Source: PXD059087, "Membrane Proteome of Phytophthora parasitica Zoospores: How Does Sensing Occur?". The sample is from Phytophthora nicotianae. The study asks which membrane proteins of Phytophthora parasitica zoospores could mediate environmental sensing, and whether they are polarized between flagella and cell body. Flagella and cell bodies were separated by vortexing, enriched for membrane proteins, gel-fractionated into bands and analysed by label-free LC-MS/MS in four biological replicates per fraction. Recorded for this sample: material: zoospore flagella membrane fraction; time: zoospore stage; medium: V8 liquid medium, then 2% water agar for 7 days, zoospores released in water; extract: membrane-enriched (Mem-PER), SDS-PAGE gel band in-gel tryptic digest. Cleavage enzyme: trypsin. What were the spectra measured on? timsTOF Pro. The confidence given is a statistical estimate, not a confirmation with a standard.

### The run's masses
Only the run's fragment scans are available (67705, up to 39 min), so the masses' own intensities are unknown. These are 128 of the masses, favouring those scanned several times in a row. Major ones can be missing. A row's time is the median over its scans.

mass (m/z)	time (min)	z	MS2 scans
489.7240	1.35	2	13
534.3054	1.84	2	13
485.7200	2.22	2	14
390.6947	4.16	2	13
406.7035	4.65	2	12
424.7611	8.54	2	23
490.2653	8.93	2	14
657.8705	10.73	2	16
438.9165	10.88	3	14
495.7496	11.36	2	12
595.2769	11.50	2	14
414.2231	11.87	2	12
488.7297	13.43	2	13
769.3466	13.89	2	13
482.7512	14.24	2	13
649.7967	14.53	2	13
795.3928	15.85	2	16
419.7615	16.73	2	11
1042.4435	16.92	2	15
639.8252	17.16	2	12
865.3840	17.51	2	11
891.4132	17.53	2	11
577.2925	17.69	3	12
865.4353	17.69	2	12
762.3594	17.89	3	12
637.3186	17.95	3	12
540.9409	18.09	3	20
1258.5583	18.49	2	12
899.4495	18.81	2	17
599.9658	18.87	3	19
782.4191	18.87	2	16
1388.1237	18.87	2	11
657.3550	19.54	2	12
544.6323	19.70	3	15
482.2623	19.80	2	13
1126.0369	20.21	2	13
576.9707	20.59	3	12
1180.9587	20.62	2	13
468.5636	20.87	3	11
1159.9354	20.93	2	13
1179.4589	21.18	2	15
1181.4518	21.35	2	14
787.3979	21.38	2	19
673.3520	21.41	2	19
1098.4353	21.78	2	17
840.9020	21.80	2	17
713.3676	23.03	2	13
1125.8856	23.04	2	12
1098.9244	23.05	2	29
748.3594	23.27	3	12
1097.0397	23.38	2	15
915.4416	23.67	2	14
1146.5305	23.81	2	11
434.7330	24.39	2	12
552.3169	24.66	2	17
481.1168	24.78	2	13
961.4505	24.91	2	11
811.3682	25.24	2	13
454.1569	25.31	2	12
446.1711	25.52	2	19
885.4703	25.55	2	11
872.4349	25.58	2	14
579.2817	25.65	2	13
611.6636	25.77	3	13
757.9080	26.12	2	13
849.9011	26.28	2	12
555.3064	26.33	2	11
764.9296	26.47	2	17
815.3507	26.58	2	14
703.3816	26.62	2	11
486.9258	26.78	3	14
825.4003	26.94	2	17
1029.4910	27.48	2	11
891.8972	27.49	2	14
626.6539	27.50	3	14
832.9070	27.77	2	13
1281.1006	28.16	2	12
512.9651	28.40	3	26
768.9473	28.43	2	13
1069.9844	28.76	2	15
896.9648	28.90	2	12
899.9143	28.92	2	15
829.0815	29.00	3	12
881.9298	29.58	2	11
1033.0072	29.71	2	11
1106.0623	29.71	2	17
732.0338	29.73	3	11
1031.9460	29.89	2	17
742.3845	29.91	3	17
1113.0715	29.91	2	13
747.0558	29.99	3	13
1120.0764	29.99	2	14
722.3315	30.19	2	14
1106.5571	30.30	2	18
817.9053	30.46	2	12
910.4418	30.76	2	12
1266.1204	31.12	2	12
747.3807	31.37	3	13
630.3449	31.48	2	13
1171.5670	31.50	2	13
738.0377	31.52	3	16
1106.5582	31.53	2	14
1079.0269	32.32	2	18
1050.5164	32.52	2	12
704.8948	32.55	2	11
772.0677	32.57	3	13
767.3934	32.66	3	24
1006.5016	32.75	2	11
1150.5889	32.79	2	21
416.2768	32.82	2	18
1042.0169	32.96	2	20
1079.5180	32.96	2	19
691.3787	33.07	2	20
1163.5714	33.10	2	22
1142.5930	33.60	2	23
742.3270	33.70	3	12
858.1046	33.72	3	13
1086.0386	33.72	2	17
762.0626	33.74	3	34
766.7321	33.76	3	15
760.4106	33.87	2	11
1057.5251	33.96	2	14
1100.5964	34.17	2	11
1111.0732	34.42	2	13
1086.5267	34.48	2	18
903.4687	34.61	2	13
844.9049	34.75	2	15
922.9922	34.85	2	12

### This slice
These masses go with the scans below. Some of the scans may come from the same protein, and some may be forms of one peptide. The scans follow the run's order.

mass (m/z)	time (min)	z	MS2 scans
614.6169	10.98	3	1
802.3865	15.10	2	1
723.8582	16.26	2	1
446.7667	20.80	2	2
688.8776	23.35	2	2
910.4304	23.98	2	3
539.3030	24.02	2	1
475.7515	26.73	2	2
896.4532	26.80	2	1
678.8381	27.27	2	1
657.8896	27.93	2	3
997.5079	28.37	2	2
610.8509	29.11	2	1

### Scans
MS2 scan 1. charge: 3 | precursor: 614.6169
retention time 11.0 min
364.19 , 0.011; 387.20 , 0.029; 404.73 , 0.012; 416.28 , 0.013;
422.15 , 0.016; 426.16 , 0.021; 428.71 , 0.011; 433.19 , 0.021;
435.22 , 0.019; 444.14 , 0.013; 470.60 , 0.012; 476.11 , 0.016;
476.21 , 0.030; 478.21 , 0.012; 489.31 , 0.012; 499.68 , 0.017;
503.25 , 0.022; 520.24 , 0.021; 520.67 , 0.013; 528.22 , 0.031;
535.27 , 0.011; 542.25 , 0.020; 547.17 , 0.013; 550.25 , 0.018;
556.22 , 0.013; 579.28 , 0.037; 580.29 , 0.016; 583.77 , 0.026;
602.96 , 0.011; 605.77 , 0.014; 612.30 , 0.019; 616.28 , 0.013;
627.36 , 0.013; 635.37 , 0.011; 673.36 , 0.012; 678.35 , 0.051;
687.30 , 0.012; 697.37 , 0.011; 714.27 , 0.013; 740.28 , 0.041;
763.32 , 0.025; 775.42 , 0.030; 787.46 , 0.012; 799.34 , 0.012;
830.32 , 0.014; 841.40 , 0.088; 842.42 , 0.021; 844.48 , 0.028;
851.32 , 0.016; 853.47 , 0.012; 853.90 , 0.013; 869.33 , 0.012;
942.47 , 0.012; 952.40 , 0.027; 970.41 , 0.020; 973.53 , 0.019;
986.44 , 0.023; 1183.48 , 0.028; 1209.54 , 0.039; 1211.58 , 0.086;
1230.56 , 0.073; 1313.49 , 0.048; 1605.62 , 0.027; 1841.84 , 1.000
Identified fragments:
787.46,y7
844.48,y8 +G
973.53,y9 +E
740.28,b6
869.33,b7 +E
499.68,b8^2+ +E
1313.49,b11 +GEE
763.32,b13^2+ +IV
851.32,b7-H2O
426.16,b7-H2O^2+
1841.84,precursor
Candidate: HEDDDKEEGEEIVVAK
How sure: 80%
From: Putative auto-transporter adhesin head GIN domain-containing protein (AM588_10007183, A0A0W8DPA5), if the peptide is right

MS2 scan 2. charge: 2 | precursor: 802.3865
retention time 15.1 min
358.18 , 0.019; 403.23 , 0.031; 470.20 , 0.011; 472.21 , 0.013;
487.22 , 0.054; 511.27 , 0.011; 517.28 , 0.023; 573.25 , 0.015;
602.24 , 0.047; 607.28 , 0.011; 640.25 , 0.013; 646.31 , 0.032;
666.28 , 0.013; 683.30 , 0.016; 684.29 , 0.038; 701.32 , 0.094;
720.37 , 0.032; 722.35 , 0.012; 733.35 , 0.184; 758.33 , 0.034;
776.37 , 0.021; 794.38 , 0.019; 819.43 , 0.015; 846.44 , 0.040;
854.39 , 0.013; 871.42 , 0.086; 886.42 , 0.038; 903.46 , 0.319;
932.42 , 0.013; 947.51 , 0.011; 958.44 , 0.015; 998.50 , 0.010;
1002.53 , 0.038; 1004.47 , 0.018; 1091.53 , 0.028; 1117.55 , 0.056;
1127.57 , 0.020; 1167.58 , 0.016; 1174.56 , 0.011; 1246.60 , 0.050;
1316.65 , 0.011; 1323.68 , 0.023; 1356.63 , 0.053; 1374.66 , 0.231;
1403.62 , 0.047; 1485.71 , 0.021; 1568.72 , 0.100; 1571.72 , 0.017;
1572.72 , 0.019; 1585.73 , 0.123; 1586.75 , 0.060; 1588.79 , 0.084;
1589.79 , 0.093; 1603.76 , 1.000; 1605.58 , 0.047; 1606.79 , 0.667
Identified fragments:
403.23,y3 +EVR
517.28,y4 +N
646.31,y5 +E
733.35,y6 +S
846.44,y7 +I
903.46,y8 +G
1002.53,y9 +V
1117.55,y10 +D
1246.60,y11 +E
1374.66,y12 +Q
358.18,b3 +TQQ
487.22,b4 +E
602.24,b5 +D
701.32,b6 +V
758.33,b7 +G
871.42,b8 +I
958.44,b9 +S
886.42,y8-NH3
1356.63,y12-H2O
683.30,b6-H2O
684.29,b6-NH3
854.39,b8-NH3
1603.76,precursor
472.21,int. QEDV
Candidate: TQQEDVGISENEVR
How sure: 99%
From: phytol kinase (AM587_10017055, W2G644)

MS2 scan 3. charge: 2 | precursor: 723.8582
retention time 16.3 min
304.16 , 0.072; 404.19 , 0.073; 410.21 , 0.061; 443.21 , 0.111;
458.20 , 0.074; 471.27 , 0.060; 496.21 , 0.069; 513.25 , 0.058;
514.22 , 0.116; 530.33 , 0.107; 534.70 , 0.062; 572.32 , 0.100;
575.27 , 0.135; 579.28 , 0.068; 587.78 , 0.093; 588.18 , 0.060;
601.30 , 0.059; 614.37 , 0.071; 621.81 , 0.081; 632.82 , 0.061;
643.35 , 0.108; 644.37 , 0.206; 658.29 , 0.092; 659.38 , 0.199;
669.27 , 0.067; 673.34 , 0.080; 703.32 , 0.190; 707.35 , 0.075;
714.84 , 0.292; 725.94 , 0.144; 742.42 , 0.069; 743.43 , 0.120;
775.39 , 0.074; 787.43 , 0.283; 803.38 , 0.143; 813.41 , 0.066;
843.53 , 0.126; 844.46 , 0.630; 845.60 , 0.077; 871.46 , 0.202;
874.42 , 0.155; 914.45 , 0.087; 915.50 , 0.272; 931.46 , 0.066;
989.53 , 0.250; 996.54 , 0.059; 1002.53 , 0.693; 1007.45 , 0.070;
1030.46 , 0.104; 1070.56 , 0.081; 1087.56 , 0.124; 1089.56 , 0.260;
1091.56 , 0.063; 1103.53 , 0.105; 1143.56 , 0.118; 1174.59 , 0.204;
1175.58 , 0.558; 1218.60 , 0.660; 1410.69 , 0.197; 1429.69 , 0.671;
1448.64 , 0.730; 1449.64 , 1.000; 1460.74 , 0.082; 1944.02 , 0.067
Identified fragments:
304.16,y2 +ER
530.33,y4 +LI
787.43,y6 +QE
844.46,y7 +G
915.50,y8 +A
1002.53,y9 +S
1089.56,y10 +S
1218.60,y11 +E
1143.56,b11
Candidate: VEESSAGQELIER
How sure: 99%
From: assimilatory sulfite reductase (NADPH) (L914_06714, W2NJQ0)

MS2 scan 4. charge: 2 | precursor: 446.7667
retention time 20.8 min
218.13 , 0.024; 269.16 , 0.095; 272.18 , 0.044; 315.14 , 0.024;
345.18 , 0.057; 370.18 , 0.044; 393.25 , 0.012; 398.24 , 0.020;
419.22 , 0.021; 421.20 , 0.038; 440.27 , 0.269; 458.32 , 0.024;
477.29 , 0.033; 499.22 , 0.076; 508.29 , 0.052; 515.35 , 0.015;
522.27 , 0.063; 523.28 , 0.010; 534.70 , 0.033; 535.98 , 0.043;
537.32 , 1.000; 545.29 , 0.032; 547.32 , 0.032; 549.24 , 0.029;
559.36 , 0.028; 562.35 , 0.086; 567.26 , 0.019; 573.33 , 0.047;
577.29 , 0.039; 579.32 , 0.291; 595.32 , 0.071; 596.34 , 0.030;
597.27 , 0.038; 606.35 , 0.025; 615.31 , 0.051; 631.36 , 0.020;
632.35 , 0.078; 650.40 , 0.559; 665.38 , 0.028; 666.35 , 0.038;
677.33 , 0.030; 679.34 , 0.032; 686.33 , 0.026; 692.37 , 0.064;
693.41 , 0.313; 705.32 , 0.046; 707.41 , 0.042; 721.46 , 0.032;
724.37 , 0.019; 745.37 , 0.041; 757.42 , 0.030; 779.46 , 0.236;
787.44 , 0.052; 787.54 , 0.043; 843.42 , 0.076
Identified fragments:
272.18,y2 +PR
440.27,y4 +PA
537.32,y5 +P
269.16,y5^2+
650.40,y6 +L
Candidate: LELPPAPR
How sure: 90%
From: Uncharacterized protein (L917_14860, W2KKA6)

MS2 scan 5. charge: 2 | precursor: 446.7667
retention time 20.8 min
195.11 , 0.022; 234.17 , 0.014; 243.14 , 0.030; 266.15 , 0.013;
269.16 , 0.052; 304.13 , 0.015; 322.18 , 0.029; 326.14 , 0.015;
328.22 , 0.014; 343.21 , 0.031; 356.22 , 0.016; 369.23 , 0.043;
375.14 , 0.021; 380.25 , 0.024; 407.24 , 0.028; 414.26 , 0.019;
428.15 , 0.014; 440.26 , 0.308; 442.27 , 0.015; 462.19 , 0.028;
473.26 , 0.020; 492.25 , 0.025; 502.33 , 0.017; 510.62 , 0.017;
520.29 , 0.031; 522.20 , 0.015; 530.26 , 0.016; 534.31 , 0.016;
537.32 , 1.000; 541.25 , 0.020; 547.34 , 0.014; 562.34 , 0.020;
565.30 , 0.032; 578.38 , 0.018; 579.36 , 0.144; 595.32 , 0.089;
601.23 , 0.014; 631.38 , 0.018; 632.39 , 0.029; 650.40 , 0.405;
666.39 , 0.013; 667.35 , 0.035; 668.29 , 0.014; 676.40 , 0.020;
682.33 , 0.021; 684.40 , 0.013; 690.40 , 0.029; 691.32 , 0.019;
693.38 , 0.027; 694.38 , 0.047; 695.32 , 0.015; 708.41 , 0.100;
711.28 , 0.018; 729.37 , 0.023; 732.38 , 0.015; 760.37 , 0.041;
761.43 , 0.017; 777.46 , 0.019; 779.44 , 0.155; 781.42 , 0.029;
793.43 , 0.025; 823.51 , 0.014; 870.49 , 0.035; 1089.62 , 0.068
Same precursor as scan 4 and at about the same time. The peaks in common include that scan's y4, y5, y5^2+ and y6.
Identified fragments:
343.21,y3 +APR
440.26,y4 +P
537.32,y5 +P
269.16,y5^2+
650.40,y6 +L
779.44,y7 +E
356.22,b3 +LEL
520.29,y5-NH3
761.43,y7-H2O
328.22,a3
195.11,int. PP
266.15,int. PPA
Candidate: LELPPAPR
How sure: 99%
From: Uncharacterized protein (L917_14860, W2KKA6)

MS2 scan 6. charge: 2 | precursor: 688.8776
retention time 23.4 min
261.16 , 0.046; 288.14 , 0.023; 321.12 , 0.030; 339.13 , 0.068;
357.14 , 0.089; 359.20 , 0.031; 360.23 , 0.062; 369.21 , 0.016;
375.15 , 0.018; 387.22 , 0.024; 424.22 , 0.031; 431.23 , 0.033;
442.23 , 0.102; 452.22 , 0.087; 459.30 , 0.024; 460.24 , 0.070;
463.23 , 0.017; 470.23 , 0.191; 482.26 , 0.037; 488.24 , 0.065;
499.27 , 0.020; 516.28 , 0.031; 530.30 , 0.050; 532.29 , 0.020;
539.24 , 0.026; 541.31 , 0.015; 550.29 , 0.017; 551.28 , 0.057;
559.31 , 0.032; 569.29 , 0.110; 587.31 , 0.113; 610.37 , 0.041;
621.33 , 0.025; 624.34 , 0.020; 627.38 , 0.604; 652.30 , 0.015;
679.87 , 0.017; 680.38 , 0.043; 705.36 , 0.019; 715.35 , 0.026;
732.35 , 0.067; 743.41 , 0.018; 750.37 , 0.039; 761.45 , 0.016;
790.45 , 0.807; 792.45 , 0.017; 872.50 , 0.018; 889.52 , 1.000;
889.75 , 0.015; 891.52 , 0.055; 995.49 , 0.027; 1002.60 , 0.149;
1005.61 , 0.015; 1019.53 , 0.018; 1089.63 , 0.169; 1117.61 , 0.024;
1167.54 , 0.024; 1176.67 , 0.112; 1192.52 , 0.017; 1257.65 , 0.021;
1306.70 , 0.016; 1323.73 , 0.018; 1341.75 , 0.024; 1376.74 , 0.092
Identified fragments:
261.16,y2 +NK
360.23,y3 +V
459.30,y4 +V
627.38,y6 +PA
790.45,y7 +Y
889.52,y8 +V
1002.60,y9 +I
1089.63,y10 +S
1176.67,y11 +S
375.15,b4
488.24,b5 +I
587.31,b6 +V
750.37,b7 +Y
872.50,y8-NH3
357.14,b4-H2O
470.23,b5-H2O
569.29,b6-H2O
732.35,b7-H2O
460.24,a5
559.31,a6
679.87,precursor-H2O^2+
1376.74,precursor
Candidate: EASSIVYPAVVNK
How sure: 99%
From: Putative auto-transporter adhesin head GIN domain-containing protein (AM588_10007183, A0A0W8DPA5)

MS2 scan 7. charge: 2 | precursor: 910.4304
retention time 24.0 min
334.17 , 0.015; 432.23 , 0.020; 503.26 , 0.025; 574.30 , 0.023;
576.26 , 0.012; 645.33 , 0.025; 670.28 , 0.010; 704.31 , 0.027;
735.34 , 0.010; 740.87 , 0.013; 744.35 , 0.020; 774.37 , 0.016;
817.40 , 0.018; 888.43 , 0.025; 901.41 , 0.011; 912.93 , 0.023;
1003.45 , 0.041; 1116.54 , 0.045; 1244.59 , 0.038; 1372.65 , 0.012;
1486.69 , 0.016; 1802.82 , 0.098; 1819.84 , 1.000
Identified fragments:
432.23,y3 +QER
503.26,y4 +A
574.30,y5 +A
645.33,y6 +A
774.37,y7 +E
888.43,y8 +N
1003.45,y9 +D
1116.54,y10 +L
1244.59,y11 +Q
1372.65,y12 +Q
1486.69,y13 +N
576.26,b4
704.31,b5 +Q
817.40,b6 +L
735.34,y13-NH3^2+
901.41,precursor-H2O^2+
1819.84,precursor
Candidate: WFNQQLDNEAAAQER
How sure: 99%
From: Uncharacterized protein (L917_14860, W2KKA6)

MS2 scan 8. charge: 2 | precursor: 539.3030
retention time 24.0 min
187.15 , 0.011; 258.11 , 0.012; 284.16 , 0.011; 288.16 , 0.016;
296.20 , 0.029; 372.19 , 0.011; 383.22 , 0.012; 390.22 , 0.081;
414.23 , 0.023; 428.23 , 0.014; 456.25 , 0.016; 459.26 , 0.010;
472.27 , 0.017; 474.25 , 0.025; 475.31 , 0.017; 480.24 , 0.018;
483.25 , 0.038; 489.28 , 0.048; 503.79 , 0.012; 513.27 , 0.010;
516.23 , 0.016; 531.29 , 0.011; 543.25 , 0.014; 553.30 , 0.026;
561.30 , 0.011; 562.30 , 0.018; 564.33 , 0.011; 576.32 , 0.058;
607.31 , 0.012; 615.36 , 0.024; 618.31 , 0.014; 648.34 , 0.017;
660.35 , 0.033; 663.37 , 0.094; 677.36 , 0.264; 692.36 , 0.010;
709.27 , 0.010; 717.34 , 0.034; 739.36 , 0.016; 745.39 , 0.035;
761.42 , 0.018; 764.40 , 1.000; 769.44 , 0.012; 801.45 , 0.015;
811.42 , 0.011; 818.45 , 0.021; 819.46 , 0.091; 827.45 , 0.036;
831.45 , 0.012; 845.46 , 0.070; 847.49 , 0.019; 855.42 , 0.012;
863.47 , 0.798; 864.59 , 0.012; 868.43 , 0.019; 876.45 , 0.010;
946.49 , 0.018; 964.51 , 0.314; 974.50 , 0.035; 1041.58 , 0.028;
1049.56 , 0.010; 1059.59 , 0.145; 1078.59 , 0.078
Identified fragments:
390.22,y3 +WGK
489.28,y4 +V
576.32,y5 +S
677.36,y6 +T
764.40,y7 +S
863.47,y8 +V
964.51,y9 +T
845.46,y8-H2O
474.25,y9-NH3^2+
296.20,b3-H2O
Candidate: LTVSTSVWGK
How sure: 99%
From: Putative auto-transporter adhesin head GIN domain-containing protein (AM588_10007183, A0A0W8DPA5)

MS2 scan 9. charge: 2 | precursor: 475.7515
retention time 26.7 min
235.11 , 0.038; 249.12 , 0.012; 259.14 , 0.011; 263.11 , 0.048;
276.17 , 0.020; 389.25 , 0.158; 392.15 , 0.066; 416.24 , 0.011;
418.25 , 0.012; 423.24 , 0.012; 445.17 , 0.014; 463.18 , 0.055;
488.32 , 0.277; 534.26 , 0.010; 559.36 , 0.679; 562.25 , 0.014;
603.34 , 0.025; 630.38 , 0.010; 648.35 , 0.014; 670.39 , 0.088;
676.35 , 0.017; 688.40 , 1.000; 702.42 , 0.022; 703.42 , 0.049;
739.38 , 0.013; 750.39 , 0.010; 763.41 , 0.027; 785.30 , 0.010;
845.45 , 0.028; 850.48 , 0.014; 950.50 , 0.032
Identified fragments:
389.25,y3 +LTR
488.32,y4 +V
559.36,y5 +A
688.40,y6 +E
263.11,b2 +DF
392.15,b3 +E
463.18,b4 +A
562.25,b5 +V
259.14,y2-NH3
670.39,y6-H2O
445.17,b4-H2O
235.11,a2
534.26,a5
950.50,precursor
Candidate: DFEAVLTR
How sure: 99%
From: phytol kinase (AM587_10017055, W2G644)

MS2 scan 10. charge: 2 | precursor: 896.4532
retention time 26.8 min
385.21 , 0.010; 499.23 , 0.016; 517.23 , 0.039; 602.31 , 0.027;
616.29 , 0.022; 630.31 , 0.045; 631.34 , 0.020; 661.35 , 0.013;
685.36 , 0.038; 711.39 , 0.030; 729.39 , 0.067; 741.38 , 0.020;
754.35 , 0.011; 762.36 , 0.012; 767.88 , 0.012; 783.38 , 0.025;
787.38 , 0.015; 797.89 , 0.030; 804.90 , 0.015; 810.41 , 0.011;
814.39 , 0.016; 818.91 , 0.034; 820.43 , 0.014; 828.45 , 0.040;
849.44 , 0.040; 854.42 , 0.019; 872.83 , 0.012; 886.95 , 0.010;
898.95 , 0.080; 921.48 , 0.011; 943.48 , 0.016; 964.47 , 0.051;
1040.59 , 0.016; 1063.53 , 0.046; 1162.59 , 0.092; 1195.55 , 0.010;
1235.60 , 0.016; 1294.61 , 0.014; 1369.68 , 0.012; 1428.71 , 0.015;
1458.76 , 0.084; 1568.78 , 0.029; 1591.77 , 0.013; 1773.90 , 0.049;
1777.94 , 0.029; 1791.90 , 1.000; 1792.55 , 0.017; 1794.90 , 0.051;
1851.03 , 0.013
Identified fragments:
661.35,y6
849.44,y8 +TS
964.47,y9 +D
1063.53,y10 +V
1162.59,y11 +V
767.88,y15^2+
1591.77,y16 +G
517.23,b6
630.31,b7 +I
729.39,b8 +V
828.45,b9 +V
943.48,b10 +D
787.38,y16-H2O^2+
602.31,a7
1791.90,precursor
385.21,int. GDIV
Candidate: LSGSGDIVVDTSDLSAQK
How sure: 90%
From: Putative auto-transporter adhesin head GIN domain-containing protein (AM588_10007183, A0A0W8DPA5)

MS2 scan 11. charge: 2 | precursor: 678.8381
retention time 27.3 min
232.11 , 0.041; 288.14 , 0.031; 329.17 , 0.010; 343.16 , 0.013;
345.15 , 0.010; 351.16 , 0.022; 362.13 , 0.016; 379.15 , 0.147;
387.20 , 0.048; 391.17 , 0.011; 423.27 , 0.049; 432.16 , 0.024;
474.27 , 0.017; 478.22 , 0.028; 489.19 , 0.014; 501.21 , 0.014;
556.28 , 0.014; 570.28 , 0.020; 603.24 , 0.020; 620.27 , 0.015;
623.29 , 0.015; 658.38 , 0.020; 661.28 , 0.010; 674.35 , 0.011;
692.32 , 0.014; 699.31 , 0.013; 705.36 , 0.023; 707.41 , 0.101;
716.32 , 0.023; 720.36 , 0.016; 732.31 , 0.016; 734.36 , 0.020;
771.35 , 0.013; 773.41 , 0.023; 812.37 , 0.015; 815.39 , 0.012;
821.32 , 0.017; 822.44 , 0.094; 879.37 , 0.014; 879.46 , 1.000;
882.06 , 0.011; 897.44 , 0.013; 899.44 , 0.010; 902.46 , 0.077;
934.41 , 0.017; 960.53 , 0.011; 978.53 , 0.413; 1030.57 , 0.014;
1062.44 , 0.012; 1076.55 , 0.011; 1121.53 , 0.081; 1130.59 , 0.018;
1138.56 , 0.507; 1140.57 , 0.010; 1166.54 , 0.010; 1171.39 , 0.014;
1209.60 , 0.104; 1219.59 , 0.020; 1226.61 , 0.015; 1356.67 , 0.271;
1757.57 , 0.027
Identified fragments:
423.27,y3 +YLK
707.41,y6 +GNL
822.44,y7 +D
879.46,y8 +G
978.53,y9 +V
1138.56,y10 +C(+57.02)
1209.60,y11 +A
379.15,b3 +FAC(+57.02)
478.22,b4 +V
821.32,b8
934.41,b9 +L
960.53,y9-H2O
1121.53,y10-NH3
1356.67,precursor
Candidate: FAC(+57.02)VGDGNLYLK
How sure: 99%
From: Putative auto-transporter adhesin head GIN domain-containing protein (AM588_10007183, A0A0W8DPA5)
Probable second peptide in the scan: LNDLEDALQQAK (2+, m/z 679.36): b3 343.16, y4 474.27, b7 771.35, y7 773.41, y8 902.46

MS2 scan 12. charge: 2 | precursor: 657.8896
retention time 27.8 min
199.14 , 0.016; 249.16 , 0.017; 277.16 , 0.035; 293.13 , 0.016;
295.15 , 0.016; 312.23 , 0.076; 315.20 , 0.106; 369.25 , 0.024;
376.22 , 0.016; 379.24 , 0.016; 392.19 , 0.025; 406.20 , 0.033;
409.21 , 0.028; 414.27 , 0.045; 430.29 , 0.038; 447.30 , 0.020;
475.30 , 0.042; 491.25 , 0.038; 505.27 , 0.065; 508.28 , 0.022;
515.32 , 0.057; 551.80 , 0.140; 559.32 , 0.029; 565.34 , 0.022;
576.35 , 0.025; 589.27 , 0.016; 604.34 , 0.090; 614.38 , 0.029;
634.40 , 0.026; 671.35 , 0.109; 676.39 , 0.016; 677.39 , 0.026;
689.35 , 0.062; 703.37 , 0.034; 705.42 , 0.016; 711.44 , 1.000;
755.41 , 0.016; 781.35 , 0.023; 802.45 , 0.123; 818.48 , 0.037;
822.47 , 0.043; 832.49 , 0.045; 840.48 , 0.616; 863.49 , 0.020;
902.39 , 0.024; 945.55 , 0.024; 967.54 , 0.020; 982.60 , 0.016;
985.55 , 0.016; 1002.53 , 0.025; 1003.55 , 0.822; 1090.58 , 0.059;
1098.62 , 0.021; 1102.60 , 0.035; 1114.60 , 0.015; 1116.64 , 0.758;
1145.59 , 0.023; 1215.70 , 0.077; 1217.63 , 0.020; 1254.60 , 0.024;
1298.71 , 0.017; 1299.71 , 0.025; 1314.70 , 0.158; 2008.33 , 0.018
Identified fragments:
315.20,y3 +PAK
414.27,y4 +V
515.32,y5 +T
614.38,y6 +V
711.44,y7 +P
840.48,y8 +E
1003.55,y9 +Y
1116.64,y10 +I
1215.70,y11 +V
312.23,b3 +VVI
475.30,b4 +Y
604.34,b5 +E
822.47,y8-H2O
985.55,y9-H2O
1098.62,y10-H2O
447.30,a4
406.20,int. IYE
505.27,int. VIYE
565.34,int. PVTVPA
Candidate: VVIYEPVTVPAK
How sure: 99%
From: Putative auto-transporter adhesin head GIN domain-containing protein (AM588_10007183, A0A0W8DPA5)

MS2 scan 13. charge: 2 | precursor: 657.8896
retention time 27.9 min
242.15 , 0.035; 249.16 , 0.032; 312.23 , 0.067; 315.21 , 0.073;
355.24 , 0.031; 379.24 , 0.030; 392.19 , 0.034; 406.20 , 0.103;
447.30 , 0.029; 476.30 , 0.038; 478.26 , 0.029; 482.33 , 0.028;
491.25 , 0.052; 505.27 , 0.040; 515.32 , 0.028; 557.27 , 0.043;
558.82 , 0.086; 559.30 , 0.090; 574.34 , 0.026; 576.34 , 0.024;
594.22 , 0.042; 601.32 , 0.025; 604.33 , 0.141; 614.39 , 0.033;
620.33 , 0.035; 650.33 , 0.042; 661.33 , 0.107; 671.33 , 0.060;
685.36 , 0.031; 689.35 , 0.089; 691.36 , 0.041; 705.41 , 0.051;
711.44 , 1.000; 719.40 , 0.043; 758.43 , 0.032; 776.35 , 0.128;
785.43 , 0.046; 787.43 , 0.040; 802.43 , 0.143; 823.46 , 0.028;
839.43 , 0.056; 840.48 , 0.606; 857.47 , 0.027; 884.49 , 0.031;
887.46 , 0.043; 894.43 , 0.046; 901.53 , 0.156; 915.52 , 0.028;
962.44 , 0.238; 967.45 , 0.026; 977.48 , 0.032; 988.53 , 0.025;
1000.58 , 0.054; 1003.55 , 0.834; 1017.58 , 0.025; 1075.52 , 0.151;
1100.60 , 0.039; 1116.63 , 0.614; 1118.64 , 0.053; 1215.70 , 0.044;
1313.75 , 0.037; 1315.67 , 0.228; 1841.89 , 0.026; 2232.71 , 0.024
The same precursor as scan 12 and at about the same time. Shared peaks include that scan's y3, y5, y6, y7, y8, y9, y10 and y11.
Identified fragments:
315.21,y3 +PAK
515.32,y5 +TV
614.39,y6 +V
711.44,y7 +P
840.48,y8 +E
1003.55,y9 +Y
1116.63,y10 +I
558.82,y10^2+
1215.70,y11 +V
312.23,b3 +VVI
604.33,b5 +YE
1000.58,b9
823.46,y8-NH3
576.34,a5
406.20,int. IYE
505.27,int. VIYE
Candidate: VVIYEPVTVPAK
How sure: 99%
From: Putative auto-transporter adhesin head GIN domain-containing protein (AM588_10007183, A0A0W8DPA5)

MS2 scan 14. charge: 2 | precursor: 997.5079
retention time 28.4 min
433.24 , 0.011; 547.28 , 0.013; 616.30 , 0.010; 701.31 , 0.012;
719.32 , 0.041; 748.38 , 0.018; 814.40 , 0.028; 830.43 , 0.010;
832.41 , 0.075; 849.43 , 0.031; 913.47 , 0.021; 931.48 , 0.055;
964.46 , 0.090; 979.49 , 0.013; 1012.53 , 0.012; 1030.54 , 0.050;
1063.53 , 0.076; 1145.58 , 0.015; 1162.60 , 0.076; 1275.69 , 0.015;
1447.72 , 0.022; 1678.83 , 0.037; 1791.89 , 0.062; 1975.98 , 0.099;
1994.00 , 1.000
Relative to scan 10, this peptide measures about 202.11 Da heavier. The peaks in common include scan 10's y8, y9, y10 and y11. Shifted by that mass: that scan's b6 to 719.32 (b8 here), b7 to 832.41 (b9 here), b8 to 931.48 (b10 here), b9 to 1030.54 (b11 here), b10 to 1145.58 (b12 here).
Identified fragments:
433.24,y4
748.38,y7 +SDL
849.43,y8 +T
964.46,y9 +D
1063.53,y10 +V
1162.60,y11 +V
1275.69,y12 +I
1447.72,y14 +GD
1678.83,y17 +SGS
1791.89,y18 +L
547.28,b6
719.32,b8 +GD
832.41,b9 +I
931.48,b10 +V
1030.54,b11 +V
1145.58,b12 +D
701.31,b8-H2O
814.40,b9-H2O
913.47,b10-H2O
1012.53,b11-H2O
1994.00,precursor
Candidate: TTLSGSGDIVVDTSDLSAQK
How sure: 99%
From: Putative auto-transporter adhesin head GIN domain-containing protein (AM588_10007183, A0A0W8DPA5)

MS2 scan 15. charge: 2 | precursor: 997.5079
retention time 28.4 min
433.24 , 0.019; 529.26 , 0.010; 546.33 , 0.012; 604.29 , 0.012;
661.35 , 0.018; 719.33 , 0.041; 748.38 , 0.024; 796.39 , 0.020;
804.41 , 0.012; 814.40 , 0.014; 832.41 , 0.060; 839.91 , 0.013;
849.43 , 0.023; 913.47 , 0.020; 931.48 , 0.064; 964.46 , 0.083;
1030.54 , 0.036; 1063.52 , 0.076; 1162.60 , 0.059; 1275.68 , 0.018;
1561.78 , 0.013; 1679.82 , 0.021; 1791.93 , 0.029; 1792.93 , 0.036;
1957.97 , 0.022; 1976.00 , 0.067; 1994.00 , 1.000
The same precursor as scan 14 and at about the same time. The peaks in common include scan 14's y4, y7, y8, y9, y10, y11, y12 and y18.
Identified fragments:
433.24,y4
546.33,y5 +L
661.35,y6 +D
748.38,y7 +S
849.43,y8 +T
964.46,y9 +D
1063.52,y10 +V
1162.60,y11 +V
1275.68,y12 +I
796.39,y16^2+
839.91,y17^2+ +S
1791.93,y18 +L
604.29,b7
719.33,b8 +D
832.41,b9 +I
931.48,b10 +V
1030.54,b11 +V
1561.78,b16
529.26,b6-H2O
814.40,b9-H2O
913.47,b10-H2O
804.41,a9
1994.00,precursor
1792.93,y18 M+1
Candidate: TTLSGSGDIVVDTSDLSAQK
How sure: 99%
From: Putative auto-transporter adhesin head GIN domain-containing protein (AM588_10007183, A0A0W8DPA5)

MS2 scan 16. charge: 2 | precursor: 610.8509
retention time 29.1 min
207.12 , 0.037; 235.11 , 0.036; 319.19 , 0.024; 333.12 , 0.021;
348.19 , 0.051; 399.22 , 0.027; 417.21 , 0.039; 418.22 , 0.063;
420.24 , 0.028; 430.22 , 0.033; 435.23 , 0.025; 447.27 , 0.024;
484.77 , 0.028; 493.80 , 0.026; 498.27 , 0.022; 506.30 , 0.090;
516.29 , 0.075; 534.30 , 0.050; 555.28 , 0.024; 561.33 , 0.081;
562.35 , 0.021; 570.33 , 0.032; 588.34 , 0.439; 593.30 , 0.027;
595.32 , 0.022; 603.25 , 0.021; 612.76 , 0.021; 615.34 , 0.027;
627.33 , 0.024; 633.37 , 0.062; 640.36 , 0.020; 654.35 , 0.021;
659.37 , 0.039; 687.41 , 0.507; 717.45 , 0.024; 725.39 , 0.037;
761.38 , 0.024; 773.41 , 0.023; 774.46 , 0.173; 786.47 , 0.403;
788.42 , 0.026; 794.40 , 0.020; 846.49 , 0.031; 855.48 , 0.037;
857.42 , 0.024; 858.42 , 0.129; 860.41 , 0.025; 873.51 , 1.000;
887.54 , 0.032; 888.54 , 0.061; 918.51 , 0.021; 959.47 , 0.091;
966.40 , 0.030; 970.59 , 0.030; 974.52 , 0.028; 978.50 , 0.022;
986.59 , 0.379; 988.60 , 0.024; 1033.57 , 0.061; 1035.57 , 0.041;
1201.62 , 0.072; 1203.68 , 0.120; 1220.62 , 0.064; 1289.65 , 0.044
Identified fragments:
319.19,y3 +ATK
420.24,y4 +T
588.34,y6 +PA
687.41,y7 +V
786.47,y8 +V
873.51,y9 +S
986.59,y10 +L
493.80,y10^2+
235.11,b2 +SF
348.19,b3 +L
435.23,b4 +S
534.30,b5 +V
633.37,b6 +V
570.33,y6-H2O
417.21,b4-H2O
516.29,b5-H2O
615.34,b6-H2O
506.30,a5
447.27,int. FLSV
Candidate: SFLSVVPATATK
How sure: 99%
From: assimilatory sulfite reductase (NADPH) (L914_06714, W2NJQ0)

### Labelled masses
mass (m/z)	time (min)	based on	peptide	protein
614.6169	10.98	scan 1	HEDDDKEEGEEIVVAK (uncertain)	Putative auto-transporter adhesin head GIN domain-containing protein (A0A0W8DPA5), if the peptide is right
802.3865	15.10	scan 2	TQQEDVGISENEVR	phytol kinase (W2G644)
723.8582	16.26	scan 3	VEESSAGQELIER	assimilatory sulfite reductase (NADPH) (W2NJQ0)
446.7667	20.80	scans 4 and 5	LELPPAPR	Uncharacterized protein (W2KKA6)
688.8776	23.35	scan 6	EASSIVYPAVVNK	Putative auto-transporter adhesin head GIN domain-containing protein (A0A0W8DPA5)
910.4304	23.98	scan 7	WFNQQLDNEAAAQER	Uncharacterized protein (W2KKA6)
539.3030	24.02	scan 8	LTVSTSVWGK	Putative auto-transporter adhesin head GIN domain-containing protein (A0A0W8DPA5)
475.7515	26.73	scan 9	DFEAVLTR	phytol kinase (W2G644)
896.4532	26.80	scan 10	LSGSGDIVVDTSDLSAQK	Putative auto-transporter adhesin head GIN domain-containing protein (A0A0W8DPA5)
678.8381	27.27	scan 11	FAC(+57.02)VGDGNLYLK	Putative auto-transporter adhesin head GIN domain-containing protein (A0A0W8DPA5)
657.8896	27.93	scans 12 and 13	VVIYEPVTVPAK	Putative auto-transporter adhesin head GIN domain-containing protein (A0A0W8DPA5)
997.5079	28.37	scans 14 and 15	TTLSGSGDIVVDTSDLSAQK	Putative auto-transporter adhesin head GIN domain-containing protein (A0A0W8DPA5)
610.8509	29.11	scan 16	SFLSVVPATATK	assimilatory sulfite reductase (NADPH) (W2NJQ0)

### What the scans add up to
- Scans 2 and 9: 2 peptides of phytol kinase (AM587_10017055, W2G644). These scans cover residues 6-19 and 32-39 of its 176 residues.
- Scans 3 and 16: 2 peptides of assimilatory sulfite reductase (NADPH) (L914_06714, W2NJQ0). These scans cover residues 57-69 and 310-321 of its 1503 residues.
- Scans 4, 5 and 7: 2 peptides of Uncharacterized protein (L917_14860, W2KKA6). These scans cover residues 13-20 and 48-62 of its 206 residues.
- Scans 6, 8, 10, 11, 12, 13, 14 and 15: 6 peptides of Putative auto-transporter adhesin head GIN domain-containing protein (AM588_10007183, A0A0W8DPA5). These scans cover residues 257-268, 325-344, 404-413 and 434-458 of its 545 residues. Scan 1 may belong here too.